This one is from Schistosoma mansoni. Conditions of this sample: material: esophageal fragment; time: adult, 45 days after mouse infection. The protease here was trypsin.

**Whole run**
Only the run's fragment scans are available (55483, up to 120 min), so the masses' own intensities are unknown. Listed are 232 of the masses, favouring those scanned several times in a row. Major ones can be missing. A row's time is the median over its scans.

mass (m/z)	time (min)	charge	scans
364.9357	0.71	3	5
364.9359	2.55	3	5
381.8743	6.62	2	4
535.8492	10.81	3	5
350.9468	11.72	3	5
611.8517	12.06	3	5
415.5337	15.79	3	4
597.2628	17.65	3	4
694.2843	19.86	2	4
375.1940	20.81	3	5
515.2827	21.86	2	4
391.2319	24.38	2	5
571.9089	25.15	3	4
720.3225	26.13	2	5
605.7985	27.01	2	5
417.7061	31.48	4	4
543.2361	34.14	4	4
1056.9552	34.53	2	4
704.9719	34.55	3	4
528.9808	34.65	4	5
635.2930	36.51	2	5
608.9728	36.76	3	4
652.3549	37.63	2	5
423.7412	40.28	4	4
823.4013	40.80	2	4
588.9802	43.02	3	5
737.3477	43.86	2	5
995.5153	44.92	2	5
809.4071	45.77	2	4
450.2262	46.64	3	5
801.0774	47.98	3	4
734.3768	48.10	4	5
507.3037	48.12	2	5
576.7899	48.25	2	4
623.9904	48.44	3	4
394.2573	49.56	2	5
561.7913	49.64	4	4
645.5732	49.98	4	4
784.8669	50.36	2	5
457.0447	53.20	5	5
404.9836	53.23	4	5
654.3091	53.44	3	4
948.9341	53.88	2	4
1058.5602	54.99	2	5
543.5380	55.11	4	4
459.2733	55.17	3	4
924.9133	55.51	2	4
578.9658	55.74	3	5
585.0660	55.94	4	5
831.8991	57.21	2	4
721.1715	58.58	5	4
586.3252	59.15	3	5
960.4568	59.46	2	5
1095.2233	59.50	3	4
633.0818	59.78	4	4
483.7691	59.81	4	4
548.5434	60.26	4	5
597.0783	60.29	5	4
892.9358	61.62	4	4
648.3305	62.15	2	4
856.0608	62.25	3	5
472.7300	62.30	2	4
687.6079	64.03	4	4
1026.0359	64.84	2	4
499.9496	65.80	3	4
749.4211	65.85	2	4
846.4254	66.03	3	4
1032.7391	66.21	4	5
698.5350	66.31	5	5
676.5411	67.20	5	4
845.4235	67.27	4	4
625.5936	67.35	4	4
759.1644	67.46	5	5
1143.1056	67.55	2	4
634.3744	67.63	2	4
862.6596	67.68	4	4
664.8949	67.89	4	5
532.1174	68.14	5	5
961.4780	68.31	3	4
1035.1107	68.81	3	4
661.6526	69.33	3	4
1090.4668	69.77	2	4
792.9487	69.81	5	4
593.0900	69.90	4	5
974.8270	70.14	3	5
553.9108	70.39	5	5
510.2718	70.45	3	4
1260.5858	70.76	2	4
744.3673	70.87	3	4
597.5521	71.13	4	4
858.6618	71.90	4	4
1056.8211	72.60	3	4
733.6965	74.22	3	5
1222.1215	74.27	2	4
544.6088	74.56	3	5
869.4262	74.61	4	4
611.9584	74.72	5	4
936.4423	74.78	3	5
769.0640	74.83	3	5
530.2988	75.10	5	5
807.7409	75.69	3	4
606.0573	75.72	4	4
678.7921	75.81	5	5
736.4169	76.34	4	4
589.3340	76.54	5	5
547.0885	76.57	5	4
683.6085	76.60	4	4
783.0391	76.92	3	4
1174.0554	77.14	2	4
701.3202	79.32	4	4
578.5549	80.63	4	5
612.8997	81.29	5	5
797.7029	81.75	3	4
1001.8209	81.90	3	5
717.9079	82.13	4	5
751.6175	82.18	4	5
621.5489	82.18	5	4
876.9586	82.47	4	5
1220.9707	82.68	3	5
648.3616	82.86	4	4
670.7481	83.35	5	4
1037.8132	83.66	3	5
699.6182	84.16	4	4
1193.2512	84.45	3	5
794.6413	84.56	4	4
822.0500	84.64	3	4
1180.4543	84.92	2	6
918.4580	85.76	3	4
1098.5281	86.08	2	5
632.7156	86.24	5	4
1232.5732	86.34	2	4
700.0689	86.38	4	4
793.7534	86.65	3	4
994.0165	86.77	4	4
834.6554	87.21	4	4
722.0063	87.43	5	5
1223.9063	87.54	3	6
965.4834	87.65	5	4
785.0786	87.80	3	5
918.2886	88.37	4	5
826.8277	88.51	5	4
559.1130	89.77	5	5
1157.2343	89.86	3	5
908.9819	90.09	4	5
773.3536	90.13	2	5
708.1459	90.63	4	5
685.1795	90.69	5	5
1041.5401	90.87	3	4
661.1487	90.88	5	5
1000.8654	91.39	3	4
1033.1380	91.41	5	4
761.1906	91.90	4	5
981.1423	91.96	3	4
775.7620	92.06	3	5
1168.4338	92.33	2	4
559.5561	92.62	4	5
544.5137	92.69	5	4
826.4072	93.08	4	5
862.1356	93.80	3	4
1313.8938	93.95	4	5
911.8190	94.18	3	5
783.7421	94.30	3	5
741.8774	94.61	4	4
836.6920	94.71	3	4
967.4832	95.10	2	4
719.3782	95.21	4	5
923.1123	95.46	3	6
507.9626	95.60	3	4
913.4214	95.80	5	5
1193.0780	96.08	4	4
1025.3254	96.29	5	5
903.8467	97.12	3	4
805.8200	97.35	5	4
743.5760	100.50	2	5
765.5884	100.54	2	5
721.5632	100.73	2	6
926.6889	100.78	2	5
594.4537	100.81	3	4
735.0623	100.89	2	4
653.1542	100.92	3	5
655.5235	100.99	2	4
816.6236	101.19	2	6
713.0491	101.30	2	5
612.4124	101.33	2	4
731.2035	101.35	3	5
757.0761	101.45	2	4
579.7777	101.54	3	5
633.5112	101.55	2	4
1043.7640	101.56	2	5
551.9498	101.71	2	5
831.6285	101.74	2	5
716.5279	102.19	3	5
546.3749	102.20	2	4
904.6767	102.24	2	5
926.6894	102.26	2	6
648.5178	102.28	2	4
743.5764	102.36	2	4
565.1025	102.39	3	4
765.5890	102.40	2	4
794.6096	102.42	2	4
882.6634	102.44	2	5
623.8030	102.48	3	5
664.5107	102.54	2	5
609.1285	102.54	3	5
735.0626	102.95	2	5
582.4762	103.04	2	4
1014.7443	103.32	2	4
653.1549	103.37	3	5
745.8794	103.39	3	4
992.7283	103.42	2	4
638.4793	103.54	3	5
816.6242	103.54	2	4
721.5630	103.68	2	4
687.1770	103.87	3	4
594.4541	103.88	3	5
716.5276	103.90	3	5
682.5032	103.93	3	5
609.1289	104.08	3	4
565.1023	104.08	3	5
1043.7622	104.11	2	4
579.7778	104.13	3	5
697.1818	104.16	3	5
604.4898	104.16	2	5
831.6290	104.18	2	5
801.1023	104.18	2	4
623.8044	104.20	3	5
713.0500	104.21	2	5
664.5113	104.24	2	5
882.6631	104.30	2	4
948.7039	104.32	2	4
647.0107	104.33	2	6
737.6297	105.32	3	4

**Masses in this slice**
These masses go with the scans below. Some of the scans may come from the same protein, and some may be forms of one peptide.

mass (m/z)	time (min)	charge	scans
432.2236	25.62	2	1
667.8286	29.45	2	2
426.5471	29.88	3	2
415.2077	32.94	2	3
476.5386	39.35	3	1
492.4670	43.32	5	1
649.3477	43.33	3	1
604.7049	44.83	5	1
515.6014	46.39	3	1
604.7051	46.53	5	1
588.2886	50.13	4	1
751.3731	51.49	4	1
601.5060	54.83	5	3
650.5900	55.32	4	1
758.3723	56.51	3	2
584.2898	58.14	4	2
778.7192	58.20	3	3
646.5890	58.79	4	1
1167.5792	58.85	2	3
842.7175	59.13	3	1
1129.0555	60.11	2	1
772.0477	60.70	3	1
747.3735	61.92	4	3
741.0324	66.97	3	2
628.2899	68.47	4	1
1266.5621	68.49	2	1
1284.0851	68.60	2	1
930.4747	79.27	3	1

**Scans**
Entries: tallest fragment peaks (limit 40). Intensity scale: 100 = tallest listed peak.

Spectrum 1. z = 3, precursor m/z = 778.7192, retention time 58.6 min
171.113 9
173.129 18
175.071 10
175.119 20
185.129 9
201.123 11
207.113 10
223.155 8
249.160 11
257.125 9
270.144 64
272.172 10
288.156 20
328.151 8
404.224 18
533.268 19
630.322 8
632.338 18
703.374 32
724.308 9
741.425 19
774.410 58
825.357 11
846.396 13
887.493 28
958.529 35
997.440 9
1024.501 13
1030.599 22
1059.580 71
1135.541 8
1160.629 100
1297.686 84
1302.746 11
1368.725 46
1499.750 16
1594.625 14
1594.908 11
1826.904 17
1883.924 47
Ions assigned: 175.119 y1 +R, 404.224 y4 +AAS, 533.268 y5 +E, 632.338 y6 +V, 703.374 y7 +A, 774.410 y8 +A, 887.493 y9 +I, 958.529 y10 +A, 1059.580 y11 +T, 1160.629 y12 +T, 1297.686 y13 +H, 1368.725 y14 +A, 1499.750 y15 +M, 1826.904 y18 +PTE, 1883.924 y19 +G, 175.071 b2 +SS, 288.156 b3 +L, 270.144 b3-H2O, 171.113 internal-AV, 173.129 internal-SL-CO, 185.129 internal-AI, 201.123 internal-SL, 328.151 internal-PTE
Plausible peptides:
1. SSLYGPTEMAHTTAIAAVEAASR, probability 99%

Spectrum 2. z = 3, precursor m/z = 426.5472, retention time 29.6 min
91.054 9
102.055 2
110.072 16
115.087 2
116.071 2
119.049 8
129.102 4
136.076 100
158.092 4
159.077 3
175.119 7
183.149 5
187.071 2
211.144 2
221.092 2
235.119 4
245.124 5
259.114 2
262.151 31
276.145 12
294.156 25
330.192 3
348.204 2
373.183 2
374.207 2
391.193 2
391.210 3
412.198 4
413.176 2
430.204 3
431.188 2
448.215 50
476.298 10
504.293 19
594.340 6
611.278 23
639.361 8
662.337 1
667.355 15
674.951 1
Ions assigned: 175.119 y1 +R, 262.151 y2 +S, 391.193 y3 +E, 448.215 y4 +G, 611.278 y5 +Y, 294.156 b3 +GVH, 391.210 b4 +P, 504.293 b5 +I, 667.355 b6 +Y, 158.092 y1-NH3, 245.124 y2-NH3, 373.183 y3-H2O, 430.204 y4-H2O, 431.188 y4-NH3, 276.145 b3-H2O, 129.102 a2, 476.298 a5, 639.361 a6, 159.077 internal-GE-CO, 183.149 internal-PI-CO, 187.071 internal-GE, 211.144 internal-PI, 221.092 internal-YG, 235.119 internal-HP, 348.204 internal-HPI, 374.207 internal-PIY, 102.055 immonium E, 110.072 immonium H, 136.076 immonium Y
Plausible peptides:
1. GVHPIYYGESR, probability 99%

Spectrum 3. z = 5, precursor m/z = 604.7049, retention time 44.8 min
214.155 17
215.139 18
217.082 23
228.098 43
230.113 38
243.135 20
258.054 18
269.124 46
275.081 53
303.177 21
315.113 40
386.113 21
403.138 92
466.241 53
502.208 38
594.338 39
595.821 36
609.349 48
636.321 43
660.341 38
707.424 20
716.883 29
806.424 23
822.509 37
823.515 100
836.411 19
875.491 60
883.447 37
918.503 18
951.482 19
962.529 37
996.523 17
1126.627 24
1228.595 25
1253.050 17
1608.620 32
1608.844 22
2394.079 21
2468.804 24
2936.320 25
Ions assigned: 595.821 y10²⁺, 660.341 y11²⁺ +E, 716.883 y12²⁺ +L, 275.081 b2 +C[Carbamidomethyl]N, 403.138 b3 +Q, 502.208 b4 +V, 883.447 b8, 996.523 b9 +I, 609.349 y5-NH3, 1126.627 y10-CH4SO, 258.054 b2-NH3, 386.113 b3-NH3
Plausible peptides:
1. C[Carbamidomethyl]NQVGKPVIC[Carbamidomethyl]ATQMLESM[Oxidation]TTKPRPTR, probability 90%

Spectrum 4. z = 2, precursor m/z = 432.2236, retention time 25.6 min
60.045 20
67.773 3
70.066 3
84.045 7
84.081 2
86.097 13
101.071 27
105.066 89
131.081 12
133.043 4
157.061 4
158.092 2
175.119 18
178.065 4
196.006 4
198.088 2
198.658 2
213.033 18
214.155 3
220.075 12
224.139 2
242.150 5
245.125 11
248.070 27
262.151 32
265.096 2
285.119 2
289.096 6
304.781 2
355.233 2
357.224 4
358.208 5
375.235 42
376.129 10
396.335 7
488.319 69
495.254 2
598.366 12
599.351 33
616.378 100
Ions assigned: 175.119 y1 +R, 262.151 y2 +S, 375.235 y3 +I, 488.319 y4 +L, 616.378 y5 +Q, 248.070 b2 +SC[Carbamidomethyl], 376.129 b3 +Q, 158.092 y1-NH3, 245.125 y2-NH3, 357.224 y3-H2O, 358.208 y3-NH3, 598.366 y5-H2O, 599.351 y5-NH3, 60.045 a1, 220.075 a2, 214.155 internal-QL-CO, 242.150 internal-QL, 289.096 internal-C[Carbamidomethyl]Q, 355.233 internal-QLI, 84.045 immonium Q-NH3, 86.097 immonium L/I, 101.071 immonium Q, 133.043 immonium C(cam)
Plausible peptides:
1. SC[Carbamidomethyl]QLISR, probability 99%

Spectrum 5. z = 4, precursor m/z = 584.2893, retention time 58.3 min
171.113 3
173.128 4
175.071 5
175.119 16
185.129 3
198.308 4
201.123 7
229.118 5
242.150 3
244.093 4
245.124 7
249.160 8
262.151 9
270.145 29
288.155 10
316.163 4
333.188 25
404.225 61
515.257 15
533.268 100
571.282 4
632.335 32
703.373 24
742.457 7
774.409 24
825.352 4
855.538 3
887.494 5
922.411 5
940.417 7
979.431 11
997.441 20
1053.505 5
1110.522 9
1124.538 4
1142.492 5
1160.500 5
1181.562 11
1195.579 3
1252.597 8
Same neutral mass as scan 1, at another charge and at about the same time. Recurring here: that scan's b3, y1, y4, y5, y6, y7, y8 and y9.
Ions assigned: 175.119 y1 +R, 262.151 y2 +S, 333.188 y3 +A, 404.225 y4 +A, 533.268 y5 +E, 632.335 y6 +V, 703.373 y7 +A, 774.409 y8 +A, 887.494 y9 +I, 175.071 b2 +SS, 288.155 b3 +L, 245.124 y2-NH3, 316.163 y3-NH3, 515.257 y5-H2O, 270.145 b3-H2O, 171.113 internal-AV, 173.128 internal-SL-CO, 185.129 internal-AI, 201.123 internal-SL, 229.118 internal-VE, 242.150 internal-AAV
Plausible peptides:
1. SSLYGPTEMAHTTAIAAVEAASR, probability 99%

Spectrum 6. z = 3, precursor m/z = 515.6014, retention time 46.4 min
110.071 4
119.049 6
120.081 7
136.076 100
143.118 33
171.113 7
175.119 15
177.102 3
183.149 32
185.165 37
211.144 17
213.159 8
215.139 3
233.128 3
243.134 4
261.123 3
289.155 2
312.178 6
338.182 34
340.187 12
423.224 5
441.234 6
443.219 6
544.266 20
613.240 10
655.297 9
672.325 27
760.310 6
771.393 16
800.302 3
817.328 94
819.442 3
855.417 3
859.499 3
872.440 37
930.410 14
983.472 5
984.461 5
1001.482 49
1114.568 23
Ions assigned: 175.119 y1 +R, 312.178 y2 +H, 443.219 y3 +M, 544.266 y4 +T, 672.325 y5 +Q, 771.393 y6 +V, 872.440 y7 +T, 1001.482 y8 +E, 1114.568 y9 +L, 171.113 b2 +GL, 655.297 y5-NH3, 855.417 y7-NH3, 983.472 y8-H2O, 984.461 y8-NH3, 143.118 a2, 183.149 internal-PL-CO, 211.144 internal-PL, 215.139 internal-LE-CO, 233.128 internal-YP-CO, 243.134 internal-LE, 261.123 internal-YP, 340.187 internal-PLE, 441.234 internal-PLET, 110.071 immonium H, 136.076 immonium Y
Plausible peptides:
1. GLYPLETVQTMHR, probability 99%

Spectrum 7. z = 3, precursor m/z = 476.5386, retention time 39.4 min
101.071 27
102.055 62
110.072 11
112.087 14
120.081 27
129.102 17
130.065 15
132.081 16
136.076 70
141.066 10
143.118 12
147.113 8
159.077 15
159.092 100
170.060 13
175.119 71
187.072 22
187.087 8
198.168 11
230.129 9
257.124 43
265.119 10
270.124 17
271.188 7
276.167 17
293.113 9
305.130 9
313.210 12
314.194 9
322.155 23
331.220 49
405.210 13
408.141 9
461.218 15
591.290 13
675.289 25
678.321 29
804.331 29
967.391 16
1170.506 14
Ions assigned: 175.119 y1 +R, 331.220 y2 +R, 1170.506 y8, 313.210 y2-H2O, 314.194 y2-NH3, 675.289 y5-NH3, 804.331 y6-NH3, 967.391 y7-NH3, 101.071 a2, 159.077 internal-GE-CO, 187.072 internal-GE, 265.119 internal-YE-CO, 293.113 internal-YE, 408.141 internal-YED, 102.055 immonium E, 112.087 immonium R-NH3, 136.076 immonium Y, 159.092 immonium W
Plausible peptides:
1. AGEWYEDMDRR, probability 90%

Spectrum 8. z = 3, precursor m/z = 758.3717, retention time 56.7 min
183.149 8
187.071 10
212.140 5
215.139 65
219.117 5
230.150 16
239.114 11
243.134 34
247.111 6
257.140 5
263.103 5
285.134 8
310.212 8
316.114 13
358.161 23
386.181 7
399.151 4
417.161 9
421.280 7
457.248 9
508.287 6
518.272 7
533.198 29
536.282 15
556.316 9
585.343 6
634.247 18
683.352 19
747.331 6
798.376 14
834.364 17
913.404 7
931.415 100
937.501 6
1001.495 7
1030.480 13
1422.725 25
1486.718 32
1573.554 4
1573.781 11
Ions assigned: 533.198 y4, 634.247 y5 +T, 747.331 y6 +I, 834.364 y7 +S, 931.415 y8 +P, 1030.480 y9 +V, 1486.718 y13, 243.134 b2 +LE, 358.161 b3 +D, 913.404 y8-H2O, 1422.725 b13-NH3, 215.139 a2, 187.071 internal-DA, 212.140 internal-TK-H2O, 219.117 internal-VM[Oxidation]-CO, 230.150 internal-TK, 239.114 internal-TH, 247.111 internal-VM[Oxidation], 257.140 internal-HF-CO, 263.103 internal-FD, 285.134 internal-HF, 310.212 internal-PIV, 316.114 internal-EDA, 386.181 internal-THF, 417.161 internal-DAET, 457.248 internal-PIVM[Oxidation], 536.282 internal-PSITH, 556.316 internal-PIVM[Oxidation]V, 683.352 internal-PSITHF
Plausible peptides:
1. LEDAETKPIVM[Oxidation]VPSITHFDD, probability 90%

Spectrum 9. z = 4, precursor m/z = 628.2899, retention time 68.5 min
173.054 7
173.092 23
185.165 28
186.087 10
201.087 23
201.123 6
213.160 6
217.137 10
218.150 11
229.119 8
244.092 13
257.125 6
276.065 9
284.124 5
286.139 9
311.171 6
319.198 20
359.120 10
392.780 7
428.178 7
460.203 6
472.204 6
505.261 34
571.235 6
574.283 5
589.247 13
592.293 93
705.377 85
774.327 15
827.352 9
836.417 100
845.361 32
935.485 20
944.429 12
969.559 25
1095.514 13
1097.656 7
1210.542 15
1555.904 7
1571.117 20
Ions assigned: 218.150 y2 +AK, 319.198 y3 +T, 505.261 y5 +GE, 592.293 y6 +S, 705.377 y7 +L, 836.417 y8 +M, 935.485 y9 +V, 1095.514 y10 +C[Carbamidomethyl], 1210.542 y11 +D, 201.087 b2 +AE, 589.247 b6, 774.327 b8 +AN, 845.361 b9 +A, 944.429 b10 +V, 201.123 y2-NH3, 574.283 y6-H2O, 571.235 b6-H2O, 827.352 b9-H2O, 173.092 a2, 173.054 internal-DG, 185.165 internal-VL-CO, 186.087 internal-AN, 213.160 internal-VL, 229.119 internal-LD, 244.092 internal-DGA, 257.125 internal-ANA, 276.065 internal-DC[Carbamidomethyl], 286.139 internal-DVA, 359.120 internal-DGAD
Plausible peptides:
1. AESSDVANAVLDGADC[Carbamidomethyl]VMLSGETAK, probability 99%

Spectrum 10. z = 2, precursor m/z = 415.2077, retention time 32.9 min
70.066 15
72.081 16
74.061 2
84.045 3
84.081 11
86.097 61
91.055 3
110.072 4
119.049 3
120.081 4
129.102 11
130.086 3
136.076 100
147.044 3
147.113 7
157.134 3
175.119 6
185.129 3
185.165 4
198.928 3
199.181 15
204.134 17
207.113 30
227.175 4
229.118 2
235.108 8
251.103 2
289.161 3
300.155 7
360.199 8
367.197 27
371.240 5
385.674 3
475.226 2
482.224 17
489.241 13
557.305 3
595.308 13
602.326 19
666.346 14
Ions assigned: 147.113 y1 +K, 204.134 y2 +G, 367.197 y3 +Y, 482.224 y4 +D, 595.308 y5 +L, 666.346 y6 +A, 235.108 b2 +YA, 129.102 y1-H2O, 130.086 y1-NH3, 207.113 a2, 157.134 internal-AL-CO, 185.129 internal-AL, 229.118 internal-LD, 300.155 internal-ALD, 84.081 immonium K-NH3, 86.097 immonium L/I, 136.076 immonium Y
Plausible peptides:
1. YALDYGK, probability 99%

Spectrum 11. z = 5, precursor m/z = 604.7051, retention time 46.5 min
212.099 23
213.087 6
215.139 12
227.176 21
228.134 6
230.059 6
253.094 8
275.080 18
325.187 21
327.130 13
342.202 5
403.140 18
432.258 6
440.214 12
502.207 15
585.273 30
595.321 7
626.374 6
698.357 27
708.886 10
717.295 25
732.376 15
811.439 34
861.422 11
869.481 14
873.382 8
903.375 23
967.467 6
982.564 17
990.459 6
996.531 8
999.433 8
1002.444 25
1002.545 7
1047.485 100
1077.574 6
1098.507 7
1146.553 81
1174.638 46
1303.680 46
The same precursor as scan 3, but 2 min later. A modification may sit on another residue here, which would move the fragments between the two sites. Shared peaks include scan 3's b2, b3, b4 and b9.
Ions assigned: 626.374 y5, 1174.638 y10, 1303.680 y11 +E, 708.886 y12²⁺ +L, 275.080 b2 +C[Carbamidomethyl]N, 403.140 b3 +Q, 502.207 b4 +V, 996.531 b9
Plausible peptides:
1. C[Carbamidomethyl]NQVGKPVIC[Carbamidomethyl]ATQM[Oxidation]LESMTTKPRPTR, probability 90%

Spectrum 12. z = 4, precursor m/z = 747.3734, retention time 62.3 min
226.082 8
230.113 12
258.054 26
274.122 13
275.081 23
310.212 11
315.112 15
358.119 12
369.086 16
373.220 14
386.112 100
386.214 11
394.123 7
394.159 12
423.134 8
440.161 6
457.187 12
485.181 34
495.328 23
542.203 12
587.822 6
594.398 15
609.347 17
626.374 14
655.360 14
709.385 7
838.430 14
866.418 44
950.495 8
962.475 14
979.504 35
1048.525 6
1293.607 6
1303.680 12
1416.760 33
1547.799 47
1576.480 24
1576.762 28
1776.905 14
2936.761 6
Compared with scan 11, this peptide measures about 33.02 Da lighter. Recurring here: that scan's b2, y5 and y11.
Ions assigned: 373.220 y3 +PTR, 626.374 y5 +PR, 587.822 y10²⁺, 1303.680 y11 +E, 1416.760 y12 +L, 1547.799 y13 +M, 838.430 y14²⁺ +Q, 1776.905 y15 +T, 275.081 b2 +C[Carbamidomethyl]N, 386.112 b3 +Q[Ammonia-loss], 485.181 b4 +V, 542.203 b5 +G, 866.418 b8 +KPV, 979.504 b9 +I, 609.347 y5-NH3, 258.054 b2-NH3, 369.086 b3-NH3, 962.475 b9-NH3, 1293.607 b12-H2O, 358.119 a3, 457.187 a4, 226.082 internal-NQ[Ammonia-loss], 230.113 internal-TQ, 274.122 internal-IC[Carbamidomethyl], 310.212 internal-PVI
Plausible peptides:
1. C[Carbamidomethyl]NQ[Ammonia-loss]VGKPVIC[Carbamidomethyl]ATQMLESMTTKPRPTR, probability 60%
2. C[Carbamidomethyl]N[Ammonia-loss]QVGKPVIC[Carbamidomethyl]ATQMLESMTTKPRPTR, probability 10%
Too few site-determining ions to place the modification firmly.

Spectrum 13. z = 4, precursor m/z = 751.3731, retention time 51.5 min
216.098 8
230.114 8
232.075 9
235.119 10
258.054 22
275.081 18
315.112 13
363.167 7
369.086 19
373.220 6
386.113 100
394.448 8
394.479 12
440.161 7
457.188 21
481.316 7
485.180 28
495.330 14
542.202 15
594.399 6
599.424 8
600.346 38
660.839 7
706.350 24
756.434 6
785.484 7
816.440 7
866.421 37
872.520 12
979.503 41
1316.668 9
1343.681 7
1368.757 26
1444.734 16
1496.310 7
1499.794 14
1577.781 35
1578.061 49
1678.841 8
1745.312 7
Ions assigned: 373.220 y3 +PTR, 275.081 b2 +C[Carbamidomethyl]N, 386.113 b3 +Q[Ammonia-loss], 485.180 b4 +V, 542.202 b5 +G, 866.421 b8 +KPV, 979.503 b9 +I, 1368.757 y12-CH4SO, 1499.794 y13-CH4SO, 258.054 b2-NH3, 369.086 b3-NH3, 457.188 a4, 230.114 internal-TQ, 232.075 internal-C[Carbamidomethyl]A
Plausible peptides:
1. C[Carbamidomethyl]NQ[Ammonia-loss]VGKPVIC[Carbamidomethyl]ATQMLESM[Oxidation]TTKPRPTR, probability 25%
2. C[Carbamidomethyl]N[Ammonia-loss]QVGKPVIC[Carbamidomethyl]ATQM[Oxidation]LESMTTKPRPTR, probability 5%
3. C[Carbamidomethyl]N[Ammonia-loss]QVGKPVIC[Carbamidomethyl]ATQMLESM[Oxidation]TTKPRPTR, probability 5%
Too few site-determining ions to place the modification firmly.

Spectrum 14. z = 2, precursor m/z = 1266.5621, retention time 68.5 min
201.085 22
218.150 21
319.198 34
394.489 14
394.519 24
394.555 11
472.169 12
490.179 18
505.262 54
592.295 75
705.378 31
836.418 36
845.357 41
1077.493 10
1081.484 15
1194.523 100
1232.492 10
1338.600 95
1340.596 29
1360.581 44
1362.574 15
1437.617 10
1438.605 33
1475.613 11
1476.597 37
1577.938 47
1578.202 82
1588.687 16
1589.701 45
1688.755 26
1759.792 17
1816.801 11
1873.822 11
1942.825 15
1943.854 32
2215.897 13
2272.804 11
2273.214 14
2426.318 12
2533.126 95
Compared with scan 9, this peptide measures about 21.98 Da heavier. Recurring here: that scan's b2, b9, y2, y3, y5, y6, y7 and y8.
Ions assigned: 218.150 y2 +AK, 319.198 y3 +T, 505.262 y5 +GE, 592.295 y6 +S, 705.378 y7 +L, 836.418 y8 +M, 1338.600 y13, 1475.613 y14 +D[Cation:Na], 1588.687 y15 +L, 1943.854 y19, 201.085 b2 +AE, 490.179 b5 +SSD, 845.357 b9, 1194.523 b12 +VLD[Cation:Na], 1437.617 b15 +GAD, 1077.493 y10-H2O, 472.169 b5-H2O
Plausible peptides:
1. AESSDVANAVLDGADC[Carbamidomethyl]VMLSGETAK, carrying a sodium ion in place of a proton (+21.982 Da) at an undetermined site, probability 90%

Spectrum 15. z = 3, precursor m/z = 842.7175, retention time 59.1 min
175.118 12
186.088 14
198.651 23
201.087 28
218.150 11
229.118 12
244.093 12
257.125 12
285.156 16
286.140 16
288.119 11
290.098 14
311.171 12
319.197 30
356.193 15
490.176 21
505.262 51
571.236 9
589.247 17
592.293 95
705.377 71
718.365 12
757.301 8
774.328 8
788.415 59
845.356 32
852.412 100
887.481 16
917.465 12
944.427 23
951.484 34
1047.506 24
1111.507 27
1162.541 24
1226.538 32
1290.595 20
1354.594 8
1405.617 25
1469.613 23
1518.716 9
Relative to scan 9, this peptide measures about 16.00 Da heavier. The peaks in common include that scan's b8, b9, b10, y2, y3, y5, y6 and y7. Shifted by that mass: that scan's y8 to 852.412, y9 to 951.484, y10 to 1111.507, y11 to 1226.538.
Ions assigned: 218.150 y2 +AK, 319.197 y3 +T, 505.262 y5 +GE, 592.293 y6 +S, 705.377 y7 +L, 852.412 y8 +M[Oxidation], 951.484 y9 +V, 1111.507 y10 +C[Carbamidomethyl], 1226.538 y11 +D, 1354.594 y13 +GA, 1469.613 y14 +D, 201.087 b2 +AE, 288.119 b3 +S, 490.176 b5 +SD, 589.247 b6 +V, 774.328 b8 +AN, 845.356 b9 +A, 944.427 b10 +V, 788.415 y8-CH4SO, 887.481 y9-CH4SO, 1162.541 y11-CH4SO, 1290.595 y13-CH4SO, 1405.617 y14-CH4SO, 1518.716 y15-CH4SO, 571.236 b6-H2O, 757.301 b8-NH3, 186.088 internal-AN, 229.118 internal-LD, 244.093 internal-DGA, 257.125 internal-ANA, 285.156 internal-VAN, 286.140 internal-DVA, 290.098 internal-SSD, 356.193 internal-VANA
Plausible peptides:
1. AESSDVANAVLDGADC[Carbamidomethyl]VM[Oxidation]LSGETAK, probability 99%

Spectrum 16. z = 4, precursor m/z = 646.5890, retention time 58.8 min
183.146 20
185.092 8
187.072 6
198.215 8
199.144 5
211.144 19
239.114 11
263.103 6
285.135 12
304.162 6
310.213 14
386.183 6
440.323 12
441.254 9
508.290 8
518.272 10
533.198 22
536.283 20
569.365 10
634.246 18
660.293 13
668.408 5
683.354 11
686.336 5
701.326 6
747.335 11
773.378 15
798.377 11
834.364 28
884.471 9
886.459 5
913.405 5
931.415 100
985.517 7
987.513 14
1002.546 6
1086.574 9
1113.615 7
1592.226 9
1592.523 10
Compared with scan 8, the neutral mass is about 310.23 Da heavier. Recurring here: that scan's y4, y5, y6, y7 and y8.
Ions assigned: 533.198 y4, 634.246 y5 +T, 747.335 y6 +I, 834.364 y7 +S, 931.415 y8 +P, 199.144 b2 +VV, 440.323 b4 +KL, 569.365 b5 +E, 884.471 b8 +DAE, 985.517 b9 +T, 1113.615 b10 +K, 913.405 y8-H2O, 310.213 b3-NH3, 185.092 internal-PS, 187.072 internal-DA, 211.144 internal-PI, 239.114 internal-TH, 263.103 internal-FD, 285.135 internal-HF, 386.183 internal-THF, 441.254 internal-PIVM, 536.283 internal-PSITH, 683.354 internal-PSITHF
Plausible peptides:
1. VVKLEDAETKPIVMVPSITHFDD, probability 99%

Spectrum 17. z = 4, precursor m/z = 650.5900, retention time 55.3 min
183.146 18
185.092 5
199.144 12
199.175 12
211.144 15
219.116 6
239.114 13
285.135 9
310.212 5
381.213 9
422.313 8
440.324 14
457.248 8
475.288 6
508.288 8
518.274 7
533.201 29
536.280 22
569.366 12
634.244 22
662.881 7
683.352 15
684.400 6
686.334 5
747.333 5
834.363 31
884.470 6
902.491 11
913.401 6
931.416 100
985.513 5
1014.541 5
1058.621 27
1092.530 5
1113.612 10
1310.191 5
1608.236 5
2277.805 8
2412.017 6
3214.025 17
Relative to scan 16, the neutral mass is about 16.00 Da heavier. The peaks in common include that scan's b8, b9, b10, y4, y5, y6, y7 and y8.
Ions assigned: 533.201 y4, 634.244 y5 +T, 747.333 y6 +I, 834.363 y7 +S, 931.416 y8 +P, 199.144 b2 +VV, 440.324 b4 +KL, 569.366 b5 +E, 684.400 b6 +D, 884.470 b8 +AE, 985.513 b9 +T, 1113.612 b10 +K, 913.401 y8-H2O, 686.334 y12-H2O²⁺, 310.212 b3-NH3, 422.313 b4-H2O, 185.092 internal-PS, 211.144 internal-PI, 239.114 internal-TH, 285.135 internal-HF, 457.248 internal-PIVM[Oxidation], 536.280 internal-PSITH, 683.352 internal-PSITHF
Plausible peptides:
1. VVKLEDAETKPIVM[Oxidation]VPSITHFDD, probability 99%

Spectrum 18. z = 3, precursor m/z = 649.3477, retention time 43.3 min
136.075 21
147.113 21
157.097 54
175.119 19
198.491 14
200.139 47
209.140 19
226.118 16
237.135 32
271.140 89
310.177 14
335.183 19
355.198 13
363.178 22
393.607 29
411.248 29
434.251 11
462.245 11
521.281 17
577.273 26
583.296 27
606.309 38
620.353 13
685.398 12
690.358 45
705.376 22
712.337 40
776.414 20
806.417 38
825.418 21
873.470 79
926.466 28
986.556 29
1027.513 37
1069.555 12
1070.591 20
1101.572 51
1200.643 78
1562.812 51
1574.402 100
Ions assigned: 147.113 y1 +K, 606.309 y5, 705.376 y6 +V, 776.414 y7 +A, 873.470 y8 +P, 986.556 y9 +L, 1101.572 y10 +D, 1200.643 y11 +V, 1562.812 y15, 157.097 b2 +GV, 271.140 b3 +N, 226.118 internal-PGA, 355.198 internal-PAVS, 363.178 internal-PGAH, 462.245 internal-PGAHV, 577.273 internal-PGAHVD
Plausible peptides:
1. GVNLPGAHVDLPAVSEKDK, probability 99%
Probably mixed in: HVIGNVGEITTIEGDHVR, charge 3, m/z 649.34; its peaks: 175.119 y1, 237.135 b2, 411.248 y3, 521.281 b5, 583.296 y5, 620.353 b6, 712.337 y6, 806.417 b8, 825.418 y7, 926.466 y8, 1027.513 y9

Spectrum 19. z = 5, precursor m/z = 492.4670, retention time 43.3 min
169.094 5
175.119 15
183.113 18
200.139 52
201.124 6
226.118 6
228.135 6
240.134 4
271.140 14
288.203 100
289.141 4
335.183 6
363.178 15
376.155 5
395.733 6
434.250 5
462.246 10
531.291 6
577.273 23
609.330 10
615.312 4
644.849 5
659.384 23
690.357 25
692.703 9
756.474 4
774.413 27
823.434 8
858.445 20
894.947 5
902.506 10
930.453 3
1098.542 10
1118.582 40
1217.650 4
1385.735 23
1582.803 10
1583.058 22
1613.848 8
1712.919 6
Relative to scan 18, the neutral mass is about 512.28 Da heavier. Recurring here: scan 18's b3. Shifted by that mass: scan 18's y1 to 659.384 (y5 here), y5 to 1118.582 (y9 here), y6 to 1217.650 (y10 here), y8 to 1385.735 (y12 here), y10 to 1613.848 (y14 here).
Ions assigned: 175.119 y1 +R, 288.203 y2 +L, 531.291 y4 +QD, 659.384 y5 +K, 774.413 y6 +D, 902.506 y7 +K, 1118.582 y9 +SE, 1217.650 y10 +V, 644.849 y11²⁺ +A, 1385.735 y12 +P, 1613.848 y14 +DL, 1712.919 y15 +V, 271.140 b3 +GVN, 609.330 b7, 200.139 internal-NL-CO, 226.118 internal-PGA, 228.135 internal-NL, 363.178 internal-PGAH, 462.246 internal-PGAHV, 577.273 internal-PGAHVD
Plausible peptides:
1. GVNLPGAHVDLPAVSEKDKQDLR, probability 99%

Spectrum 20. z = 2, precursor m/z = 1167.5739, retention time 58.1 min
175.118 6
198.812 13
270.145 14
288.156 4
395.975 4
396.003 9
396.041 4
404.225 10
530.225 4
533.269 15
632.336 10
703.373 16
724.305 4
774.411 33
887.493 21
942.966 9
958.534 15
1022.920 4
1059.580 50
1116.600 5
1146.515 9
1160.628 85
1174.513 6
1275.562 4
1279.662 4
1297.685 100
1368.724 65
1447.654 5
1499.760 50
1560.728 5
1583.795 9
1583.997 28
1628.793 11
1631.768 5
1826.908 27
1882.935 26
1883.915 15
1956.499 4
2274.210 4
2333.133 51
Same neutral mass as scan 1, at another charge and at about the same time. Shared peaks include that scan's y10, y11, y12, y13, y14, y15, y18 and y19.
Ions assigned: 175.118 y1 +R, 404.225 y4 +AAS, 533.269 y5 +E, 632.336 y6 +V, 703.373 y7 +A, 774.411 y8 +A, 887.493 y9 +I, 958.534 y10 +A, 1059.580 y11 +T, 1160.628 y12 +T, 1297.685 y13 +H, 1368.724 y14 +A, 1499.760 y15 +M, 1628.793 y16 +E, 1826.908 y18 +PT, 1883.915 y19 +G, 288.156 b3 +SSL, 1174.513 b11, 1275.562 b12 +T, 1447.654 b14 +TA, 1560.728 b15 +I, 1631.768 b16 +A, 1279.662 y13-H2O, 270.145 b3-H2O, 530.225 internal-PTEMA
Plausible peptides:
1. SSLYGPTEMAHTTAIAAVEAASR, probability 99%

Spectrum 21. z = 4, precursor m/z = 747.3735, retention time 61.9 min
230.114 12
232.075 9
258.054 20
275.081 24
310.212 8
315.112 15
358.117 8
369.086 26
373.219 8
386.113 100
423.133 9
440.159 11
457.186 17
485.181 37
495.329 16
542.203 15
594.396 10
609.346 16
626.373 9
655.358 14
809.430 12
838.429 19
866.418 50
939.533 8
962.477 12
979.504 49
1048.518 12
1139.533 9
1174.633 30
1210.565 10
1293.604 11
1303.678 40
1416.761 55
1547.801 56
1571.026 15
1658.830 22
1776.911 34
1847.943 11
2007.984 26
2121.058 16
Against scan 11, the neutral mass is about 33.02 Da lighter. The peaks in common include that scan's b2, y5, y10 and y11.
Ions assigned: 373.219 y3 +PTR, 626.373 y5 +PR, 1174.633 y10, 1303.678 y11 +E, 1416.761 y12 +L, 1547.801 y13 +M, 838.429 y14²⁺ +Q, 1776.911 y15 +T, 1847.943 y16 +A, 2007.984 y17 +C[Carbamidomethyl], 2121.058 y18 +I, 275.081 b2 +C[Carbamidomethyl]N, 386.113 b3 +Q[Ammonia-loss], 485.181 b4 +V, 542.203 b5 +G, 866.418 b8 +KPV, 979.504 b9 +I, 1139.533 b10 +C[Carbamidomethyl], 1210.565 b11 +A, 609.346 y5-NH3, 939.533 y8-NH3, 1658.830 y14-NH3, 258.054 b2-NH3, 369.086 b3-NH3, 962.477 b9-NH3, 1293.604 b12-H2O, 358.117 a3, 457.186 a4, 230.114 internal-TQ, 232.075 internal-C[Carbamidomethyl]A, 310.212 internal-PVI
Plausible peptides:
1. C[Carbamidomethyl]NQ[Ammonia-loss]VGKPVIC[Carbamidomethyl]ATQMLESMTTKPRPTR, probability 60%
2. C[Carbamidomethyl]N[Ammonia-loss]QVGKPVIC[Carbamidomethyl]ATQMLESMTTKPRPTR, probability 10%
Too few site-determining ions to place the modification firmly.

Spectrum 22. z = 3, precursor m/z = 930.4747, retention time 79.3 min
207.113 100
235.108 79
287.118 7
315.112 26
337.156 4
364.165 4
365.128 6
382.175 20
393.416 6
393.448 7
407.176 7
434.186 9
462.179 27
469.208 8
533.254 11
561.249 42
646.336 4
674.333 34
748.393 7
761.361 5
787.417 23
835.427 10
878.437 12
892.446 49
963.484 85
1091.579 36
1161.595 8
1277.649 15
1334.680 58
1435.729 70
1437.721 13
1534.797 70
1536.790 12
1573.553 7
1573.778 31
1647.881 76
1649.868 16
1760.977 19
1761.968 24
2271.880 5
Ions assigned: 748.393 y7, 835.427 y8 +S, 892.446 y9 +G, 963.484 y10 +A, 1091.579 y11 +K, 1277.649 y12 +W, 1334.680 y13 +G, 1435.729 y14 +T, 1534.797 y15 +V, 1647.881 y16 +I, 1760.977 y17 +I, 235.108 b2 +SF, 382.175 b3 +F, 469.208 b4 +S, 364.165 b3-H2O, 1437.721 b13-H2O, 207.113 a2, 315.112 internal-PGC[Carbamidomethyl], 365.128 internal-GC[Carbamidomethyl]F, 407.176 internal-C[Carbamidomethyl]FV, 462.179 internal-PGC[Carbamidomethyl]F, 561.249 internal-PGC[Carbamidomethyl]FV, 674.333 internal-PGC[Carbamidomethyl]FVI, 1761.968 y17 M+1
Plausible peptides:
1. SFFSPGC[Carbamidomethyl]FVIIVTGWKAGSGSTNTLR, probability 99%

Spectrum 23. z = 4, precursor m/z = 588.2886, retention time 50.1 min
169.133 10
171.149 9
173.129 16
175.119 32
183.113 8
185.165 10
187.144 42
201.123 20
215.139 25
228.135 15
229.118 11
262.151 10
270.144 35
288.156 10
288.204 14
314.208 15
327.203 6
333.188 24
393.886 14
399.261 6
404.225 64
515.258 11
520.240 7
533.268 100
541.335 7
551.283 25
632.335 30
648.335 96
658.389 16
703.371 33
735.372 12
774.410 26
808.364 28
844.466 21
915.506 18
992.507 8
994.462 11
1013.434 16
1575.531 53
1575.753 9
Against scan 1, the neutral mass is about 15.99 Da heavier. Shared peaks include scan 1's b3, y1, y4, y5, y6, y7 and y8.
Ions assigned: 175.119 y1 +R, 262.151 y2 +S, 333.188 y3 +A, 404.225 y4 +A, 533.268 y5 +E, 632.335 y6 +V, 703.371 y7 +A, 774.410 y8 +A, 288.156 b3 +SSL, 515.258 y5-H2O, 270.144 b3-H2O, 173.129 internal-SL-CO, 183.113 internal-SL-H2O, 201.123 internal-SL, 229.118 internal-VE, 327.203 internal-AIAA
Plausible peptides:
1. SSLYGPTEM[Oxidation]AHTTAIAAVEAASR, probability 90%

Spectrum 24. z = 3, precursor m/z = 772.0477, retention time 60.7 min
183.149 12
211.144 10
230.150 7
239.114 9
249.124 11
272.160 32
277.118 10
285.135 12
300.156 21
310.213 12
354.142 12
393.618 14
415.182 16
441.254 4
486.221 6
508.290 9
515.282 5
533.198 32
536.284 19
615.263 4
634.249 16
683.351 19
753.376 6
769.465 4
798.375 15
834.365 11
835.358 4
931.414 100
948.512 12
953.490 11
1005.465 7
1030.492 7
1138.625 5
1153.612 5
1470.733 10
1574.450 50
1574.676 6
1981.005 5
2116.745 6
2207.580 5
Compared with scan 8, this peptide measures about 41.03 Da heavier. Shared peaks include that scan's y4, y5, y7, y8 and y9.
Ions assigned: 533.198 y4, 634.249 y5 +T, 834.365 y7 +SI, 931.414 y8 +P, 1030.492 y9 +V, 1470.733 y13, 300.156 b2 +[Carbamidomethyl]-LE, 415.182 b3 +D, 486.221 b4 +A, 615.263 b5 +E, 1153.612 b10, 272.160 a2, 183.149 internal-PI-CO, 211.144 internal-PI, 230.150 internal-TK, 239.114 internal-TH, 285.135 internal-HF, 310.213 internal-PIV, 441.254 internal-PIVM, 536.284 internal-PSITH, 683.351 internal-PSITHF
Plausible peptides:
1. [Carbamidomethyl]-LEDAETKPIVMVPSITHFDD, probability 75%

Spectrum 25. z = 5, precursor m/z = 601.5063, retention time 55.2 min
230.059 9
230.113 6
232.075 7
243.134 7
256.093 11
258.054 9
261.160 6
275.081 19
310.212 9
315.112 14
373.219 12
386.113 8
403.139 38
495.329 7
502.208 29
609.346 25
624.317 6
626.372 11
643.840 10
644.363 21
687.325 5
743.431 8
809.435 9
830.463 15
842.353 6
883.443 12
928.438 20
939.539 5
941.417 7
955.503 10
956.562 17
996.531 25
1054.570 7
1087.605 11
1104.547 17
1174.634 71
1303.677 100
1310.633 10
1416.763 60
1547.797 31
Relative to scan 3, the neutral mass is about 15.99 Da lighter. Shared peaks include that scan's b2, b3, b4, b8 and b9.
Ions assigned: 373.219 y3 +PTR, 626.372 y5 +PR, 956.562 y8 +TTK, 1087.605 y9 +M, 1174.634 y10 +S, 1303.677 y11 +E, 1416.763 y12 +L, 1547.797 y13 +M, 275.081 b2 +C[Carbamidomethyl]N, 403.139 b3 +Q, 502.208 b4 +V, 687.325 b6 +GK, 883.443 b8 +PV, 996.531 b9 +I, 609.346 y5-NH3, 939.539 y8-NH3, 258.054 b2-NH3, 386.113 b3-NH3, 1310.633 b12-H2O, 230.113 internal-TQ, 232.075 internal-C[Carbamidomethyl]A, 243.134 internal-LE, 310.212 internal-PVI
Plausible peptides:
1. C[Carbamidomethyl]NQVGKPVIC[Carbamidomethyl]ATQMLESMTTKPRPTR, probability 99%

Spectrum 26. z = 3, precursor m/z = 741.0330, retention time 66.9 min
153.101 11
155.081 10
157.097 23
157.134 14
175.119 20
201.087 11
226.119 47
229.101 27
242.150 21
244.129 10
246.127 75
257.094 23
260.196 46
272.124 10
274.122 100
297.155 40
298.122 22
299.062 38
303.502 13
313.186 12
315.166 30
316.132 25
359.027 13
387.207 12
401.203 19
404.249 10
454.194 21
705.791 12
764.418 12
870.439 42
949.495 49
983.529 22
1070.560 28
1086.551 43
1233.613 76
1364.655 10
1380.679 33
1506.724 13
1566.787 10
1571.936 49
Ions assigned: 260.196 y2 +LK, 764.418 y6, 949.495 y8 +GQ, 1086.551 y9 +H, 1233.613 y10 +F, 1364.655 y11 +M, 1506.724 y13 +AA, 274.122 b2 +IC[Carbamidomethyl], 387.207 b3 +I, 246.127 a2, 272.124 internal-AEA, 313.186 internal-IQA
Plausible peptides:
1. IC[Carbamidomethyl]IQAEAAMFHGQLFEDLK, probability 99%
Probably mixed in: GVSAIPMSVFYSISNQHLGSK, charge 3, m/z 741.38; its peaks: 157.097 b2, 244.129 b3, 315.166 b4, 404.249 y4, 870.439 y8, 983.529 y9, 1070.560 y10, 1380.679 y12, 1566.787 y14

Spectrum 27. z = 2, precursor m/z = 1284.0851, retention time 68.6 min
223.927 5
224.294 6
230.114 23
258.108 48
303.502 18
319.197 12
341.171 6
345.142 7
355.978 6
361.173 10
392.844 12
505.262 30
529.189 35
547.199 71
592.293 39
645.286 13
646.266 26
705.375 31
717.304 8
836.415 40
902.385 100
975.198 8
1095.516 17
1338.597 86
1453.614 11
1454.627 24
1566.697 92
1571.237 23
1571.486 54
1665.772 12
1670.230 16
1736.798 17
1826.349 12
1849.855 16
Relative to scan 9, the neutral mass is about 57.03 Da heavier. Recurring here: scan 9's y3, y5, y6, y7, y8 and y10. Shifted by that mass: scan 9's b2 to 258.108, b6 to 646.266, b9 to 902.385.
Ions assigned: 319.197 y3 +TAK, 505.262 y5 +GE, 592.293 y6 +S, 705.375 y7 +L, 836.415 y8 +M, 1095.516 y10 +C[Carbamidomethyl]V, 1338.597 y13 +GAD, 1453.614 y14 +D, 1566.697 y15 +L, 1665.772 y16 +V, 1736.798 y17 +A, 258.108 b2 +[Carbamidomethyl]-AE, 345.142 b3 +S, 547.199 b5 +SD, 646.266 b6 +V, 717.304 b7 +A, 902.385 b9 +NA, 529.189 b5-H2O, 1454.627 b15-H2O, 230.114 a2
Plausible peptides:
1. [Carbamidomethyl]-AESSDVANAVLDGADC[Carbamidomethyl]VMLSGETAK, probability 75%

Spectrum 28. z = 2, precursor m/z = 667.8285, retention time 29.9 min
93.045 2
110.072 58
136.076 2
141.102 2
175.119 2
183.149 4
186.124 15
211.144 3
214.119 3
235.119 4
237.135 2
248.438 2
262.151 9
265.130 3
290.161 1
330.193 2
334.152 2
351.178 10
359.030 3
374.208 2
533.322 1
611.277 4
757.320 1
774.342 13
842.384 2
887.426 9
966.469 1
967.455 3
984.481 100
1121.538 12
Compared with scan 2, the neutral mass is about 57.02 Da heavier. Recurring here: scan 2's y1, y2 and y5. Moved by the same mass: scan 2's b3 to 351.178.
Ions assigned: 175.119 y1 +R, 262.151 y2 +S, 611.277 y5 +YGE, 774.342 y6 +Y, 984.481 y8 +PI, 1121.538 y9 +H, 214.119 b2 +[Carbamidomethyl]-GV, 351.178 b3 +H, 757.320 y6-NH3, 966.469 y8-H2O, 967.455 y8-NH3, 186.124 a2, 183.149 internal-PI-CO, 211.144 internal-PI, 235.119 internal-HP, 237.135 internal-VH, 374.208 internal-PIY, 110.072 immonium H, 136.076 immonium Y
Plausible peptides:
1. [Carbamidomethyl]-GVHPIYYGESR, probability 70%

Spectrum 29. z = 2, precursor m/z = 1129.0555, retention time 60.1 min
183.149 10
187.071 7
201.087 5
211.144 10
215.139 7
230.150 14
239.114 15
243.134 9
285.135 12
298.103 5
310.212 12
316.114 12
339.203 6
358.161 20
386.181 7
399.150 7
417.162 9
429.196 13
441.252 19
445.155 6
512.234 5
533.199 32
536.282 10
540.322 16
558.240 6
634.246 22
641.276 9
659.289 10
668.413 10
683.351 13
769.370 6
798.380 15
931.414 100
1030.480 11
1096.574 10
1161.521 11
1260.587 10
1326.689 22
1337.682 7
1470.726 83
Relative to scan 8, the neutral mass is about 16.00 Da lighter. The peaks in common include scan 8's b2, b3, y4, y5, y8 and y9. Moved by the same mass: scan 8's y13 to 1470.726.
Ions assigned: 533.199 y4, 634.246 y5 +T, 931.414 y8 +PSI, 1030.480 y9 +V, 1161.521 y10 +M, 1260.587 y11 +V, 1470.726 y13 +PI, 243.134 b2 +LE, 358.161 b3 +D, 429.196 b4 +A, 558.240 b5 +E, 659.289 b6 +T, 1326.689 b12, 641.276 b6-H2O, 769.370 b7-H2O, 215.139 a2, 183.149 internal-PI-CO, 187.071 internal-DA, 201.087 internal-AE, 211.144 internal-PI, 230.150 internal-TK, 239.114 internal-TH, 285.135 internal-HF, 298.103 internal-EDA-H2O, 310.212 internal-PIV, 316.114 internal-EDA, 386.181 internal-THF, 417.162 internal-DAET, 441.252 internal-PIVM, 445.155 internal-EDAE, 536.282 internal-PSITH, 540.322 internal-PIVMV, 683.351 internal-PSITHF
Plausible peptides:
1. LEDAETKPIVMVPSITHFDD, probability 99%

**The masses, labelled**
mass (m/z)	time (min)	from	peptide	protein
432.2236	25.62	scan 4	SC[Carbamidomethyl]QLISR	Pyruvate kinase (A0A3Q0KH21)
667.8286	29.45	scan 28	[Carbamidomethyl]-GVHPIYYGESR (uncertain)	Pyruvate kinase (A0A3Q0KH21), if the peptide is right
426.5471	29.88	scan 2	GVHPIYYGESR	Pyruvate kinase (A0A3Q0KH21)
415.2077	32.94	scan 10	YALDYGK	Pyruvate kinase (A0A3Q0KH21)
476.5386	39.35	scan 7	AGEWYEDMDRR	Pyruvate kinase (A0A3Q0KH21)
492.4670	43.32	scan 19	GVNLPGAHVDLPAVSEKDKQDLR	Pyruvate kinase (A0A3Q0KH21)
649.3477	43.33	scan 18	GVNLPGAHVDLPAVSEKDK	Pyruvate kinase (A0A3Q0KH21)
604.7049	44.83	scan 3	C[Carbamidomethyl]NQVGKPVIC[Carbamidomethyl]ATQMLESM[Oxidation]TTKPRPTR	Pyruvate kinase (A0A3Q0KH21)
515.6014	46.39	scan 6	GLYPLETVQTMHR	Pyruvate kinase (A0A3Q0KH21)
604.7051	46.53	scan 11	C[Carbamidomethyl]NQVGKPVIC[Carbamidomethyl]ATQM[Oxidation]LESMTTKPRPTR	Pyruvate kinase (A0A3Q0KH21)
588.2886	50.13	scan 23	SSLYGPTEM[Oxidation]AHTTAIAAVEAASR	Pyruvate kinase (A0A3Q0KH21)
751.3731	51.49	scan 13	C[Carbamidomethyl]NQ[Ammonia-loss]VGKPVIC[Carbamidomethyl]ATQMLESM[Oxidation]TTKPRPTR (only a guess)	Pyruvate kinase (A0A3Q0KH21), if the peptide is right
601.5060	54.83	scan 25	C[Carbamidomethyl]NQVGKPVIC[Carbamidomethyl]ATQMLESMTTKPRPTR	Pyruvate kinase (A0A3Q0KH21)
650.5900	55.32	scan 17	VVKLEDAETKPIVM[Oxidation]VPSITHFDD	Pyruvate kinase (A0A3Q0KH21)
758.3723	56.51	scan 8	LEDAETKPIVM[Oxidation]VPSITHFDD	Pyruvate kinase (A0A3Q0KH21)
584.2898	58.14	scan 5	SSLYGPTEMAHTTAIAAVEAASR	Pyruvate kinase (A0A3Q0KH21)
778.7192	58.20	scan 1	SSLYGPTEMAHTTAIAAVEAASR	Pyruvate kinase (A0A3Q0KH21)
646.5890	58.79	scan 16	VVKLEDAETKPIVMVPSITHFDD	Pyruvate kinase (A0A3Q0KH21)
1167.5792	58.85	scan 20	SSLYGPTEMAHTTAIAAVEAASR	Pyruvate kinase (A0A3Q0KH21)
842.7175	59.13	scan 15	AESSDVANAVLDGADC[Carbamidomethyl]VM[Oxidation]LSGETAK	Pyruvate kinase (A0A3Q0KH21)
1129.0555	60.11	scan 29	LEDAETKPIVMVPSITHFDD	Pyruvate kinase (A0A3Q0KH21)
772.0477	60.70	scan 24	[Carbamidomethyl]-LEDAETKPIVMVPSITHFDD (uncertain)	Pyruvate kinase (A0A3Q0KH21), if the peptide is right
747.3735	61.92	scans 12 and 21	C[Carbamidomethyl]NQ[Ammonia-loss]VGKPVIC[Carbamidomethyl]ATQMLESMTTKPRPTR (uncertain)	Pyruvate kinase (A0A3Q0KH21), if the peptide is right
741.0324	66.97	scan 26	IC[Carbamidomethyl]IQAEAAMFHGQLFEDLK	Pyruvate kinase (A0A3Q0KH21)
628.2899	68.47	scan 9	AESSDVANAVLDGADC[Carbamidomethyl]VMLSGETAK	Pyruvate kinase (A0A3Q0KH21)
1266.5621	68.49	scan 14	AESSDVANAVLDGADC[Carbamidomethyl]VMLSGETAK + a sodium ion in place of a proton (+21.982 Da) (site open)	Pyruvate kinase (A0A3Q0KH21)
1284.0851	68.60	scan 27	[Carbamidomethyl]-AESSDVANAVLDGADC[Carbamidomethyl]VMLSGETAK (uncertain)	Pyruvate kinase (A0A3Q0KH21), if the peptide is right
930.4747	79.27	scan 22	SFFSPGC[Carbamidomethyl]FVIIVTGWKAGSGSTNTLR	Pyruvate kinase (A0A3Q0KH21)

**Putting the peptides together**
- Scans 1, 2, 3, 4, 5, 6, 7, 8, 9, 10, 11, 14, 15, 16, 17, 18, 19, 20, 22, 23, 25, 26 and 29: 14 peptides of Pyruvate kinase (A0A3Q0KH21). These scans cover residues 220-242, 329-434, 449-455, 480-501, 504-510 and 513-561 of its 561 residues. Scans 12, 13, 21, 24, 27 and 28 may belong here too.